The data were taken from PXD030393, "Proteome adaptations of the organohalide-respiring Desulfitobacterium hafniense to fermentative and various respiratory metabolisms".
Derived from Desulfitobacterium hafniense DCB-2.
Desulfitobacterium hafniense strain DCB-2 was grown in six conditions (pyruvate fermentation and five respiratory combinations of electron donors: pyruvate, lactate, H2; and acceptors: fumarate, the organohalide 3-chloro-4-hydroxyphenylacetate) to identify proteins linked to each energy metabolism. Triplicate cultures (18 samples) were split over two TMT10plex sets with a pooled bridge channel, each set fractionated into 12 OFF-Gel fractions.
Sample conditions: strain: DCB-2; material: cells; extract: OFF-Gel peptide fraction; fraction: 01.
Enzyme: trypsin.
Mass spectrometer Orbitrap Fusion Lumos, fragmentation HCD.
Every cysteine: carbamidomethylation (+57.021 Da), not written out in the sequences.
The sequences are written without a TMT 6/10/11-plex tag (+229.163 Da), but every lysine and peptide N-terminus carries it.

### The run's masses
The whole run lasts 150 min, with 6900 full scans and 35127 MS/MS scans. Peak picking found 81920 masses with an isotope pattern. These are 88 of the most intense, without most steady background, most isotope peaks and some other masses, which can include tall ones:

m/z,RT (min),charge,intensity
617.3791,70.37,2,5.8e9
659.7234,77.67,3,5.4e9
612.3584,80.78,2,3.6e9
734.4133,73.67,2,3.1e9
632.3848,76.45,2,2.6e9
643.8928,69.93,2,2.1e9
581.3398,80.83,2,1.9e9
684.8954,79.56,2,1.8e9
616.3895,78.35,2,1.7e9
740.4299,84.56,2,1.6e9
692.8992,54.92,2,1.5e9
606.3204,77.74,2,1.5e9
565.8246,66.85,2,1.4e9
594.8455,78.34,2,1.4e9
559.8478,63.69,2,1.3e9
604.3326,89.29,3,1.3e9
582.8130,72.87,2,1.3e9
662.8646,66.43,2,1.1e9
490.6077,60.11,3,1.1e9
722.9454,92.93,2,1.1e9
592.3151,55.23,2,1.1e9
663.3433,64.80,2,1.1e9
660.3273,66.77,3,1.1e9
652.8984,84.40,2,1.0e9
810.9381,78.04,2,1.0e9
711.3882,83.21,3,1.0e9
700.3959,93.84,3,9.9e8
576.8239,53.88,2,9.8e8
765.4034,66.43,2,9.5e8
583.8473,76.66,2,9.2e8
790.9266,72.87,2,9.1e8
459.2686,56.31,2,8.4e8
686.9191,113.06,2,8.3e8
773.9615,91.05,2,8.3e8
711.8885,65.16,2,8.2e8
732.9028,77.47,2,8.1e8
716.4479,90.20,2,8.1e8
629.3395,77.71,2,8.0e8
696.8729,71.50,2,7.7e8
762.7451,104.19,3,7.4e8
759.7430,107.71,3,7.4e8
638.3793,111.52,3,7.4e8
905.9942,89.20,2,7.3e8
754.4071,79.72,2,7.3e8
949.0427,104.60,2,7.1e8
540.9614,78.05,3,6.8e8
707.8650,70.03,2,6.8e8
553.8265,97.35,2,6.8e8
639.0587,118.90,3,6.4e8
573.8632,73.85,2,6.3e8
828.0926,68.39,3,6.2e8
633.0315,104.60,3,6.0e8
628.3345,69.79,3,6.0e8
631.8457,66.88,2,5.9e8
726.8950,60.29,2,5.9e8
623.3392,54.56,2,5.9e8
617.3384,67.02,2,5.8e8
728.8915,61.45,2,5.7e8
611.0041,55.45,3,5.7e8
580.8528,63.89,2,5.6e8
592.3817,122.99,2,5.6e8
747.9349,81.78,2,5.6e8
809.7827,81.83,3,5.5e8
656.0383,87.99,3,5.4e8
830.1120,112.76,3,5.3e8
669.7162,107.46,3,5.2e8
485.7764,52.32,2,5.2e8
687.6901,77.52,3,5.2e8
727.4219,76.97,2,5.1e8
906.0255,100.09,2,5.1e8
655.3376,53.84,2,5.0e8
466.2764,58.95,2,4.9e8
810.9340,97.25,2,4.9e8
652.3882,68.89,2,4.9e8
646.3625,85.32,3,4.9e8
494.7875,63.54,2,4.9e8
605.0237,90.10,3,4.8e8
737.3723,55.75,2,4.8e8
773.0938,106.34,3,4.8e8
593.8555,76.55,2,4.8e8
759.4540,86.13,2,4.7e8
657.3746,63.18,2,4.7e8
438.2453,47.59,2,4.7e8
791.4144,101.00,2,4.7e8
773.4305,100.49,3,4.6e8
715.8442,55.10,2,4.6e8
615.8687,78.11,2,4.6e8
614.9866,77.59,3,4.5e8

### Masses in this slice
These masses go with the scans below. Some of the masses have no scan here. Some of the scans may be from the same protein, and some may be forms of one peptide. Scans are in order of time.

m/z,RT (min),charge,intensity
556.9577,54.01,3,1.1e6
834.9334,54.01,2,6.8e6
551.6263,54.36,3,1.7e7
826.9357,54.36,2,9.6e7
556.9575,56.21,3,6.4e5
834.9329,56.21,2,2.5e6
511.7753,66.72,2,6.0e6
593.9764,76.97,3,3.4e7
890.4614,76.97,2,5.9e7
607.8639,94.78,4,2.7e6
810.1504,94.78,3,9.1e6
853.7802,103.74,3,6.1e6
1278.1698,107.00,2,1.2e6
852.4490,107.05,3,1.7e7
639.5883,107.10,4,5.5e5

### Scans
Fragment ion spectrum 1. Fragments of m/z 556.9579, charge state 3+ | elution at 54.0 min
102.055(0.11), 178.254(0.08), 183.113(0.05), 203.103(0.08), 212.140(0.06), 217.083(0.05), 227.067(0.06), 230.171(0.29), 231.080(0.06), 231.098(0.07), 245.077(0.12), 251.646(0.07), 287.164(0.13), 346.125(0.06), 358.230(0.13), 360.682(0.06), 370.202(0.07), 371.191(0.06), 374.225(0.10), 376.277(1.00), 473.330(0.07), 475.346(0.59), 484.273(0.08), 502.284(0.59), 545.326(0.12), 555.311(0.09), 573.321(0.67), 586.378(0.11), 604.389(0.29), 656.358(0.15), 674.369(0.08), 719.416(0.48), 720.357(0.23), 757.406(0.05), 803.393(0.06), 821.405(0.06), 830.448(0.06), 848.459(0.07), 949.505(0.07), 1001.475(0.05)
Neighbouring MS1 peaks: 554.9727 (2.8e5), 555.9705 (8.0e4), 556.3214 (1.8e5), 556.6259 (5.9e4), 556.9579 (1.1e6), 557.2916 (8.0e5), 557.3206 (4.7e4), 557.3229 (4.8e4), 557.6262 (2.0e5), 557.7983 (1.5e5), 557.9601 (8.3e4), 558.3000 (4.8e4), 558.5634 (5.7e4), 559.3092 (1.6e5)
Identified fragments:
m/z 102.055: imm(E)
m/z 203.103: int(TE-CO)
m/z 217.083: int(ED-CO)
m/z 227.067: int(ED-H2O)
m/z 230.171: tag ion
m/z 231.098: int(TE)
m/z 245.077: int(ED)
m/z 346.125: int(TED)
m/z 358.230: b1
m/z 376.277: y1
m/z 475.346: y2
m/z 586.378: y3-H2O
m/z 604.389: y3
m/z 719.416: y4
m/z 720.357: b4
m/z 803.393: b5-H2O
m/z 821.405: b5
m/z 830.448: y5-H2O
m/z 848.459: y5
m/z 949.505: y6
Best hit: QQAM[Dioxidation]TEDEVK
ID confidence: 85%
Source protein: peptidylprolyl isomerase (Dhaf_0132, B8FZB8)

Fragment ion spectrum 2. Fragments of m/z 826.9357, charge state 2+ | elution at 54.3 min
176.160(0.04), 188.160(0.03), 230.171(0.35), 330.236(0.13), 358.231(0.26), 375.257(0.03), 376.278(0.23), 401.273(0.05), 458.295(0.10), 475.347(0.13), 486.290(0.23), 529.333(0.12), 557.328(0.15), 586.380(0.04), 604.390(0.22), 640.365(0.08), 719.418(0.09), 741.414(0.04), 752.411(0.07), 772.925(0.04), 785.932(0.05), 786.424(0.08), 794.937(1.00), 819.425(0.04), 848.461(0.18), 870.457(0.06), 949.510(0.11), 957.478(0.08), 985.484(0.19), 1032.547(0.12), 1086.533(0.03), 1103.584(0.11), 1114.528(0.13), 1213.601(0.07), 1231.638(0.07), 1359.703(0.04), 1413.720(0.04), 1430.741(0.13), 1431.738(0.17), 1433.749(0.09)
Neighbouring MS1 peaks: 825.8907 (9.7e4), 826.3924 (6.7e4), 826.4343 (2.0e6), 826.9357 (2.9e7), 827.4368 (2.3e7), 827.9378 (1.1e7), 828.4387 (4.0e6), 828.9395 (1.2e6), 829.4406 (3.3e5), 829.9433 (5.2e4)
Compared with scan 1, the neutral mass is about 16.00 Da lighter. The peaks in common include scan 1's b1, y1, y2, y3, y4, y5 and y6.
Identified fragments:
m/z 230.171: tag ion
m/z 330.236: a1
m/z 358.231: b1
m/z 376.278: y1
m/z 458.295: a2
m/z 475.347: y2
m/z 486.290: b2
m/z 529.333: a3
m/z 557.328: b3
m/z 586.380: y3-H2O
m/z 604.390: y3
m/z 640.365: b4-CH4SO
m/z 719.418: y4
m/z 741.414: b5-CH4SO
m/z 794.937: precursor-CH4SO²⁺
m/z 848.461: y5
m/z 870.457: b6-CH4SO
m/z 949.510: y6
m/z 985.484: b7-CH4SO
m/z 1032.547: y7-CH4SO
m/z 1103.584: y8-CH4SO
m/z 1114.528: b8-CH4SO
m/z 1213.601: b9-CH4SO
m/z 1231.638: y9-CH4SO
Best hit: QQAM[Oxidation]TEDEVK
ID confidence: 99%
Source protein: peptidylprolyl isomerase (Dhaf_0132, B8FZB8)

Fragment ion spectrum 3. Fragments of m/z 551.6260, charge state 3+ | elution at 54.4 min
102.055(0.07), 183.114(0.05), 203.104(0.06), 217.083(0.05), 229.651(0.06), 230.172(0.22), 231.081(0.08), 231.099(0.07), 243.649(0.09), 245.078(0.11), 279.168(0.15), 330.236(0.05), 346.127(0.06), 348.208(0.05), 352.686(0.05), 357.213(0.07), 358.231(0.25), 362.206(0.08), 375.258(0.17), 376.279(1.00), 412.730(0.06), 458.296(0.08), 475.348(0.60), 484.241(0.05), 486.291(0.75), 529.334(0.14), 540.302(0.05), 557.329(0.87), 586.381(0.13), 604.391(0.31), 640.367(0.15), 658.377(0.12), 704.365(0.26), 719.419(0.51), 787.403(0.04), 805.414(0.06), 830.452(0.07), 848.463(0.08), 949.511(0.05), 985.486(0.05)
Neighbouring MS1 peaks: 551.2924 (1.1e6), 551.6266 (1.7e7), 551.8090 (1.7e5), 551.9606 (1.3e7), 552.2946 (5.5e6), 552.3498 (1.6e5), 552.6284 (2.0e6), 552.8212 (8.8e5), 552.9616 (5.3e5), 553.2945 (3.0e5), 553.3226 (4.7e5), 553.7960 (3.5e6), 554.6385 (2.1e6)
The same neutral mass as scan 2, in a different charge state and at about the same time. Recurring here: scan 2's b2, b3, y1, y2, y3, y4, y5 and y6.
Identified fragments:
m/z 102.055: imm(E)
m/z 203.104: int(TE-CO)
m/z 217.083: int(ED-CO)
m/z 230.172: tag ion
m/z 231.099: int(TE)
m/z 245.078: int(ED)
m/z 330.236: a1
m/z 346.127: int(TED)
m/z 358.231: b1
m/z 376.279: y1
m/z 458.296: a2
m/z 475.348: y2
m/z 486.291: b2
m/z 529.334: a3
m/z 540.302: b3-NH3
m/z 557.329: b3
m/z 586.381: y3-H2O
m/z 604.391: y3
m/z 640.367: b4-CH4SO
m/z 704.365: b4
m/z 719.419: y4
m/z 787.403: b5-H2O
m/z 805.414: b5
m/z 830.452: y5-H2O
m/z 848.463: y5
m/z 949.511: y6
m/z 985.486: b7-CH4SO
Best hit: QQAM[Oxidation]TEDEVK
ID confidence: 99%
Source protein: peptidylprolyl isomerase (Dhaf_0132, B8FZB8)

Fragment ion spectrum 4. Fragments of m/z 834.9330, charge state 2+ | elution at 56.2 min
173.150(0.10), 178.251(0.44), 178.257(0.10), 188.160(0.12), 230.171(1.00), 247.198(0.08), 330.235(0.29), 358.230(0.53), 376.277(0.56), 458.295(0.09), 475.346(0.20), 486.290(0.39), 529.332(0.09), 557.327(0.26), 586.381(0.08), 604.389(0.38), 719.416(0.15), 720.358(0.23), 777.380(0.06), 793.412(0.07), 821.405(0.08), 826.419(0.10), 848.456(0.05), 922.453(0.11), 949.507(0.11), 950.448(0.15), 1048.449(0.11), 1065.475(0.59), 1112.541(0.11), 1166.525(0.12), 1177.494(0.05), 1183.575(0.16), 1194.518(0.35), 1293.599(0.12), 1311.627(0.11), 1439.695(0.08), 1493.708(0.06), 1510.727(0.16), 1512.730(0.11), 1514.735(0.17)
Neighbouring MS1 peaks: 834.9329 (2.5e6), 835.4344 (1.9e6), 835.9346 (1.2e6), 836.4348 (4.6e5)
The same neutral mass as scan 1, at another charge, but 2 min later. The peaks in common include scan 1's b4, b5, y1, y2, y3, y4, y5 and y6.
Identified fragments:
m/z 230.171: tag ion
m/z 330.235: a1
m/z 358.230: b1
m/z 376.277: y1
m/z 458.295: a2
m/z 475.346: y2
m/z 486.290: b2
m/z 529.332: a3
m/z 557.327: b3
m/z 586.381: y3-H2O
m/z 604.389: y3
m/z 719.416: y4
m/z 720.358: b4
m/z 793.412: a5
m/z 821.405: b5
m/z 826.419: precursor-NH3²⁺
m/z 848.456: y5
m/z 922.453: a6
m/z 949.507: y6
m/z 950.448: b6
m/z 1048.449: b7-NH3
m/z 1065.475: b7
m/z 1112.541: y7
m/z 1166.525: a8
m/z 1177.494: b8-NH3
m/z 1183.575: y8
m/z 1194.518: b8
m/z 1293.599: b9
m/z 1311.627: y9
Best hit: QQAM[Dioxidation]TEDEVK
ID confidence: 90%
Source protein: peptidylprolyl isomerase (Dhaf_0132, B8FZB8)

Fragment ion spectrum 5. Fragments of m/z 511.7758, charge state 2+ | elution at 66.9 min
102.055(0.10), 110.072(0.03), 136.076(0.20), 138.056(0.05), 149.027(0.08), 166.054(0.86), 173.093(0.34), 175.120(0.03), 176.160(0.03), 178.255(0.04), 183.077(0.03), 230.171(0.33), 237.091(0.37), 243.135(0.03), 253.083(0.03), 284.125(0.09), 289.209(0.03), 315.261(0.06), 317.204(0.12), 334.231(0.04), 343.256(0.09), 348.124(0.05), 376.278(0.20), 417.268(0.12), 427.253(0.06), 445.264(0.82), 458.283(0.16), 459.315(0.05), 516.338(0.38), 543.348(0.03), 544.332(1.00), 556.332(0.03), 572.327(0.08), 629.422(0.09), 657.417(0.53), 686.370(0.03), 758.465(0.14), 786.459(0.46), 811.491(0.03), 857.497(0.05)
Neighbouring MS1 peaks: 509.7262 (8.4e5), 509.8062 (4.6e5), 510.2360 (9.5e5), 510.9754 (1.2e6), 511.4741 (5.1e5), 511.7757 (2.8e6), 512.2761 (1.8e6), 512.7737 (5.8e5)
Identified fragments:
m/z 102.055: imm(E)
m/z 166.054: y1
m/z 173.093: y2-CH4SO
m/z 230.171: tag ion
m/z 237.091: y2
m/z 243.135: int(LE)
m/z 289.209: a1
m/z 317.204: b1
m/z 348.124: y3-H2O
m/z 417.268: a2
m/z 427.253: b2-H2O
m/z 445.264: b2
m/z 516.338: a3
m/z 544.332: b3
m/z 629.422: a4
m/z 657.417: b4
m/z 758.465: a5
m/z 786.459: b5
m/z 857.497: b6
Best hit: SQVLEAM[Oxidation]
ID confidence: 99%
Source protein: peptidylprolyl isomerase (Dhaf_0132, B8FZB8)

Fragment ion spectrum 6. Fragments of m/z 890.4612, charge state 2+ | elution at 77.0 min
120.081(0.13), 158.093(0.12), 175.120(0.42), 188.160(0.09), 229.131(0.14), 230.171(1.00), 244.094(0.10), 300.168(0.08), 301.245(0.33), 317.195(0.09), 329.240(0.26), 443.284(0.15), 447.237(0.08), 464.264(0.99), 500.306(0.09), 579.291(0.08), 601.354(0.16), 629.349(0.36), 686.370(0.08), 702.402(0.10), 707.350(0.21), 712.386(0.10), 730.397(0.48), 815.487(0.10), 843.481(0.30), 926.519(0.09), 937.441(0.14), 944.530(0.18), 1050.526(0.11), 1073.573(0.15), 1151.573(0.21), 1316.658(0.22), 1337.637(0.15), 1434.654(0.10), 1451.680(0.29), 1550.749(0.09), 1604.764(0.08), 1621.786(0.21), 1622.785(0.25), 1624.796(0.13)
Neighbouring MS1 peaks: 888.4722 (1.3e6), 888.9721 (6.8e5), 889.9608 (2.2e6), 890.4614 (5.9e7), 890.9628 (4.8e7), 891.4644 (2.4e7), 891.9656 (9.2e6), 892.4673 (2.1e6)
Identified fragments:
m/z 120.081: imm(F)
m/z 158.093: y1-NH3
m/z 175.120: y1
m/z 229.131: y2-NH3
m/z 230.171: tag ion
m/z 244.094: int(QD)
m/z 300.168: y3-NH3
m/z 301.245: a1
m/z 317.195: y3
m/z 329.240: b1
m/z 443.284: b2
m/z 447.237: y4-NH3
m/z 464.264: y4
m/z 500.306: b3
m/z 579.291: y5
m/z 601.354: a4
m/z 629.349: b4
m/z 702.402: a5
m/z 707.350: y6
m/z 712.386: b5-H2O
m/z 730.397: b5
m/z 815.487: a6
m/z 843.481: b6
m/z 926.519: b7-H2O
m/z 937.441: y8
m/z 944.530: b7
m/z 1050.526: y9
m/z 1073.573: b8
m/z 1151.573: y10
m/z 1316.658: b10
m/z 1337.637: y12
m/z 1434.654: y13-NH3
m/z 1451.680: y13
Best hit: VNGETITEQDFAAR
ID confidence: 99%
Source protein: peptidylprolyl isomerase (Dhaf_0132, B8FZB8)

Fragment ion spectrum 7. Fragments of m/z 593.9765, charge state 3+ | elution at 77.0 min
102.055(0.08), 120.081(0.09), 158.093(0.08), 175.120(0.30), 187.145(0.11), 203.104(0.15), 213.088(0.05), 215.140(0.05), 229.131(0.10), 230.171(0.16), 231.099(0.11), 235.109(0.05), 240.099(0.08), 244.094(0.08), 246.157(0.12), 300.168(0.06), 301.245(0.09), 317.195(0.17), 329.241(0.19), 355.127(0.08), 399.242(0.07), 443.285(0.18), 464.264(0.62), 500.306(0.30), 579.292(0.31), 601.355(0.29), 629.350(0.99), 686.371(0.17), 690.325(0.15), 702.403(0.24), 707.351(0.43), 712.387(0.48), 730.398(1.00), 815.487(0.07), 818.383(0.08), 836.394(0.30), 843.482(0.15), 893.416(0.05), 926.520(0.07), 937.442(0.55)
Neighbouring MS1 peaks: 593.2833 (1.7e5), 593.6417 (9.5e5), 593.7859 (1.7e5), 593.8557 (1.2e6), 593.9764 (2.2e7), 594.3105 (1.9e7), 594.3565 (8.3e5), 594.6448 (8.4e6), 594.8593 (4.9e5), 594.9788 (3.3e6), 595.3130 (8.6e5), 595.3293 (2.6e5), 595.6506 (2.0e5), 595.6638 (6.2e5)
Same neutral mass as scan 6, in a different charge state and at about the same time. Shared peaks include scan 6's b5, b6, y1, y3, y4, y5, y6 and y8.
Identified fragments:
m/z 102.055: imm(E)
m/z 120.081: imm(F)
m/z 158.093: y1-NH3
m/z 175.120: y1
m/z 187.145: int(TI-CO)
m/z 203.104: int(ET-CO)
m/z 213.088: int(ET-H2O)
m/z 215.140: int(TI)
m/z 229.131: y2-NH3
m/z 230.171: tag ion
m/z 231.099: int(ET)
m/z 244.094: int(QD)
m/z 246.157: y2
m/z 300.168: y3-NH3
m/z 301.245: a1
m/z 317.195: y3
m/z 329.241: b1
m/z 443.285: b2
m/z 464.264: y4
m/z 500.306: b3
m/z 579.292: y5
m/z 601.355: a4
m/z 629.350: b4
m/z 690.325: y6-NH3
m/z 702.403: a5
m/z 707.351: y6
m/z 712.387: b5-H2O
m/z 730.398: b5
m/z 815.487: a6
m/z 818.383: y7-H2O
m/z 836.394: y7
m/z 843.482: b6
m/z 926.520: b7-H2O
m/z 937.442: y8
Best hit: VNGETITEQDFAAR
ID confidence: 99%
Source protein: peptidylprolyl isomerase (Dhaf_0132, B8FZB8)

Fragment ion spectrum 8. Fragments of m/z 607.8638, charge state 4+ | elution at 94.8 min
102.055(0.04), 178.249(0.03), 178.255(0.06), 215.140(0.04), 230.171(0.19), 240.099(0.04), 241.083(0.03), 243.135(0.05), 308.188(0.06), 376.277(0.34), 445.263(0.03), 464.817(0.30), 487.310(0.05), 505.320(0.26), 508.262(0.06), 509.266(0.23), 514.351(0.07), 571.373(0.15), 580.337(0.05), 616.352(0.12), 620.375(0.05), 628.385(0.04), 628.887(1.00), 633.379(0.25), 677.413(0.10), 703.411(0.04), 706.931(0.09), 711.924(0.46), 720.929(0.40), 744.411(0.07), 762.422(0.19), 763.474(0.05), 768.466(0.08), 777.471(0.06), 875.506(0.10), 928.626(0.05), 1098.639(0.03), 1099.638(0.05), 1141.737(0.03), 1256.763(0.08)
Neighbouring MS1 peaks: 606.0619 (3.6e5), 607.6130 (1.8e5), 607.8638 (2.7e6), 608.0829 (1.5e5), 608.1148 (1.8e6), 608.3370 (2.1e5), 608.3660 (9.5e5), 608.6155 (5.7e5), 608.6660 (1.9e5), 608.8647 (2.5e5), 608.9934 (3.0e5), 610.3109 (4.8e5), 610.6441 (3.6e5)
Identified fragments:
m/z 102.055: imm(E)
m/z 215.140: int(LE-CO)
m/z 230.171: tag ion
m/z 243.135: int(LE)
m/z 308.188: y3-H2O²⁺
m/z 376.277: y1
m/z 464.817: b4²⁺
m/z 487.310: y2-H2O
m/z 505.320: y2
m/z 514.351: b5²⁺
m/z 571.373: b6²⁺
m/z 616.352: y3-NH3
m/z 620.375: b7-NH3²⁺
m/z 628.887: b7²⁺
m/z 633.379: y3
m/z 677.413: b8²⁺
m/z 711.924: b9-H2O²⁺
m/z 720.929: b9²⁺
m/z 744.411: y4-H2O
m/z 762.422: y4
m/z 768.466: b10-H2O²⁺
m/z 777.471: b10²⁺
m/z 875.506: y5
m/z 928.626: b4
m/z 1141.737: b6
m/z 1256.763: b7
Best hit: LKLDVNDPSILEQEK
ID confidence: 99%
Source protein: peptidylprolyl isomerase (Dhaf_0132, B8FZB8)

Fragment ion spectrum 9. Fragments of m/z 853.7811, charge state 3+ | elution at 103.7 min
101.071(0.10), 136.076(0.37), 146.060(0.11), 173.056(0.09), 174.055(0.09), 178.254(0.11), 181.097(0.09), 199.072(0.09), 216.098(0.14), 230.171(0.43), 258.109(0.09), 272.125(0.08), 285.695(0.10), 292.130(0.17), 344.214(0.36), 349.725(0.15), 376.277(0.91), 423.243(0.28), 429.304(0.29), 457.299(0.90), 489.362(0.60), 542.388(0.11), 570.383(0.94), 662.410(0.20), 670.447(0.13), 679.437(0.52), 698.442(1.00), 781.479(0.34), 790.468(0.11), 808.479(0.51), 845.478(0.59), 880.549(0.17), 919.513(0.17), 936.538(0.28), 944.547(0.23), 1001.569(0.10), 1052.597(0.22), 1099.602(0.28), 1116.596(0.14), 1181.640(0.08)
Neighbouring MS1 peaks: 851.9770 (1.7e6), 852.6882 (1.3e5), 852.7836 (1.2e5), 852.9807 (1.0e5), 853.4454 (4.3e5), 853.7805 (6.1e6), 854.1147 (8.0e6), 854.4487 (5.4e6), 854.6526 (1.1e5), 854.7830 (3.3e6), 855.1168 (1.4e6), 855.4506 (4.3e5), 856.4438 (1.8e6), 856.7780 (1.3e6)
Identified fragments:
m/z 101.071: imm(Q)
m/z 136.076: imm(Y)
m/z 173.056: int(GD)
m/z 216.098: int(SQ)
m/z 230.171: tag ion
m/z 258.109: int(QE)
m/z 272.125: int(VGD)
m/z 292.130: int(QY)
m/z 344.214: b1
m/z 376.277: y1
m/z 429.304: a2
m/z 457.299: b2
m/z 489.362: y2
m/z 542.388: a3
m/z 570.383: b3
m/z 662.410: y3-NH3
m/z 670.447: a4
m/z 679.437: y3
m/z 698.442: b4
m/z 781.479: b5-CH4SO
m/z 790.468: y4-H2O
m/z 808.479: y4
m/z 845.478: b5
m/z 880.549: b6-CH4SO
m/z 919.513: y5-NH3
m/z 936.538: y5
m/z 944.547: b6
m/z 1001.569: b7
m/z 1052.597: b8-CH4SO
m/z 1099.602: y6
m/z 1116.596: b8
m/z 1181.640: b9-CH4SO
Best hit: NIIQM[Oxidation]VGDESQYQEW[Trp->Kynurenin]LK
ID confidence: 90%
Source protein: peptidylprolyl isomerase (Dhaf_0132, B8FZB8)

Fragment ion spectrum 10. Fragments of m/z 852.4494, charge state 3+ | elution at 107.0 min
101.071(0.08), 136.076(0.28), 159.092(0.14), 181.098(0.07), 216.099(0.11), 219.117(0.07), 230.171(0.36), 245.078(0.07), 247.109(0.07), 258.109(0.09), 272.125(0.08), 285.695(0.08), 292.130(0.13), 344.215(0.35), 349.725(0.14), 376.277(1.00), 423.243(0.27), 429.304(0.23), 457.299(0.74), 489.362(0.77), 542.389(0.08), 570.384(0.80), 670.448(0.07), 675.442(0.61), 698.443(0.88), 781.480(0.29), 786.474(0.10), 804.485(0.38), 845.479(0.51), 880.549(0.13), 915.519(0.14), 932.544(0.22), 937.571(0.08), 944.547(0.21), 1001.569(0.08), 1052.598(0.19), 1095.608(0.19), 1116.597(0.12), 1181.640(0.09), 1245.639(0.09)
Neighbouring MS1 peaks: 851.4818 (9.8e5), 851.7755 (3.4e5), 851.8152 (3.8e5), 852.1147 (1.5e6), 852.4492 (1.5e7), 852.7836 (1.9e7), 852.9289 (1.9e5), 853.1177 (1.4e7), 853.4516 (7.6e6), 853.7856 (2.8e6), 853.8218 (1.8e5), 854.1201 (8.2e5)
Relative to scan 9, this peptide measures about 4.00 Da lighter. Shared peaks include scan 9's b3, b4, b5, b6, b7, b8, y1 and y2. Shifted by that mass: that scan's y3 to 675.442, y4 to 804.485, y5 to 932.544, y6 to 1095.608.
Identified fragments:
m/z 101.071: imm(Q)
m/z 136.076: imm(Y)
m/z 159.092: imm(W)
m/z 216.099: int(SQ)
m/z 230.171: tag ion
m/z 245.078: int(DE)
m/z 258.109: int(QE)
m/z 272.125: int(VGD)
m/z 292.130: int(QY)
m/z 344.215: b1
m/z 376.277: y1
m/z 429.304: a2
m/z 457.299: b2
m/z 489.362: y2
m/z 542.389: a3
m/z 570.384: b3
m/z 670.448: a4
m/z 675.442: y3
m/z 698.443: b4
m/z 781.480: b5-CH4SO
m/z 786.474: y4-H2O
m/z 804.485: y4
m/z 845.479: b5
m/z 880.549: b6-CH4SO
m/z 915.519: y5-NH3
m/z 932.544: y5
m/z 937.571: b7-CH4SO
m/z 944.547: b6
m/z 1001.569: b7
m/z 1052.598: b8-CH4SO
m/z 1095.608: y6
m/z 1116.597: b8
m/z 1181.640: b9-CH4SO
m/z 1245.639: b9
Best hit: NIIQM[Oxidation]VGDESQYQEWLK
ID confidence: 99%
Source protein: peptidylprolyl isomerase (Dhaf_0132, B8FZB8)

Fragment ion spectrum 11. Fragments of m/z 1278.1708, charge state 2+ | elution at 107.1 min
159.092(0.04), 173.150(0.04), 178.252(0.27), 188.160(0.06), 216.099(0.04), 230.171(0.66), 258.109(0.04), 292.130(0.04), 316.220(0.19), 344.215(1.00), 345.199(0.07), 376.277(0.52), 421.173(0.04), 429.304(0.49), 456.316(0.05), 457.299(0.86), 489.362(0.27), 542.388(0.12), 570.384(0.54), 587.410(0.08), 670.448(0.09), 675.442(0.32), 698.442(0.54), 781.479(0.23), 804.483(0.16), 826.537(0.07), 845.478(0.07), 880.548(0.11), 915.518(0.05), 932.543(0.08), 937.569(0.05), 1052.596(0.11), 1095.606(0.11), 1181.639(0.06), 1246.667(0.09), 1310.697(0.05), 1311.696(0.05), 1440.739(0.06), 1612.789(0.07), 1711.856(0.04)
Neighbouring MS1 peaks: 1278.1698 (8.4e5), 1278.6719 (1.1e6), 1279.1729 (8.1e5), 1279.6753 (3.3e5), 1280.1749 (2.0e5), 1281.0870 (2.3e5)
The same neutral mass as scan 10, at another charge and at about the same time. Shared peaks include that scan's b4, b5, y1, y2, y3, y4, y5 and y6.
Identified fragments:
m/z 159.092: imm(W)
m/z 216.099: int(SQ)
m/z 230.171: tag ion
m/z 258.109: int(QE)
m/z 292.130: int(QY)
m/z 316.220: a1
m/z 344.215: b1
m/z 376.277: y1
m/z 421.173: int(YQE)
m/z 429.304: a2
m/z 457.299: b2
m/z 489.362: y2
m/z 542.388: a3
m/z 570.384: b3
m/z 670.448: a4
m/z 675.442: y3
m/z 698.442: b4
m/z 781.479: b5-CH4SO
m/z 804.483: y4
m/z 845.478: b5
m/z 880.548: b6-CH4SO
m/z 915.518: y5-NH3
m/z 932.543: y5
m/z 937.569: b7-CH4SO
m/z 1052.596: b8-CH4SO
m/z 1095.606: y6
m/z 1181.639: b9-CH4SO
m/z 1310.697: y8
m/z 1311.696: y8 iso1
Best hit: NIIQM[Oxidation]VGDESQYQEWLK
ID confidence: 99%
Source protein: peptidylprolyl isomerase (Dhaf_0132, B8FZB8)

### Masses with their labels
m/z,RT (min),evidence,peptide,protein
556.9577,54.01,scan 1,QQAM[Dioxidation]TEDEVK,peptidylprolyl isomerase (B8FZB8)
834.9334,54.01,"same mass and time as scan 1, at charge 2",QQAM[Dioxidation]TEDEVK,peptidylprolyl isomerase (B8FZB8)
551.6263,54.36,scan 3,QQAM[Oxidation]TEDEVK,peptidylprolyl isomerase (B8FZB8)
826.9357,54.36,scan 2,QQAM[Oxidation]TEDEVK,peptidylprolyl isomerase (B8FZB8)
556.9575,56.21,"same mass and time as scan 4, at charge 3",QQAM[Dioxidation]TEDEVK,peptidylprolyl isomerase (B8FZB8)
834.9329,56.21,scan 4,QQAM[Dioxidation]TEDEVK,peptidylprolyl isomerase (B8FZB8)
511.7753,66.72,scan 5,SQVLEAM[Oxidation],peptidylprolyl isomerase (B8FZB8)
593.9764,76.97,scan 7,VNGETITEQDFAAR,peptidylprolyl isomerase (B8FZB8)
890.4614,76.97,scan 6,VNGETITEQDFAAR,peptidylprolyl isomerase (B8FZB8)
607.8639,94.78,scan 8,LKLDVNDPSILEQEK,peptidylprolyl isomerase (B8FZB8)
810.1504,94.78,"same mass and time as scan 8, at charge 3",LKLDVNDPSILEQEK,peptidylprolyl isomerase (B8FZB8)
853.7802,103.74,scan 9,NIIQM[Oxidation]VGDESQYQEW[Trp->Kynurenin]LK,peptidylprolyl isomerase (B8FZB8)
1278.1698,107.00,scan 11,NIIQM[Oxidation]VGDESQYQEWLK,peptidylprolyl isomerase (B8FZB8)
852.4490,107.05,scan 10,NIIQM[Oxidation]VGDESQYQEWLK,peptidylprolyl isomerase (B8FZB8)
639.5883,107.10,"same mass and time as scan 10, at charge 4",NIIQM[Oxidation]VGDESQYQEWLK,peptidylprolyl isomerase (B8FZB8)

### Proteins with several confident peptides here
- Scans 1, 2, 3, 4, 5, 6, 7, 8, 9, 10 and 11: 5 peptides of peptidylprolyl isomerase (Dhaf_0132, B8FZB8). These scans cover residues 33-46, 75-81 and 94-135 of its 315 residues.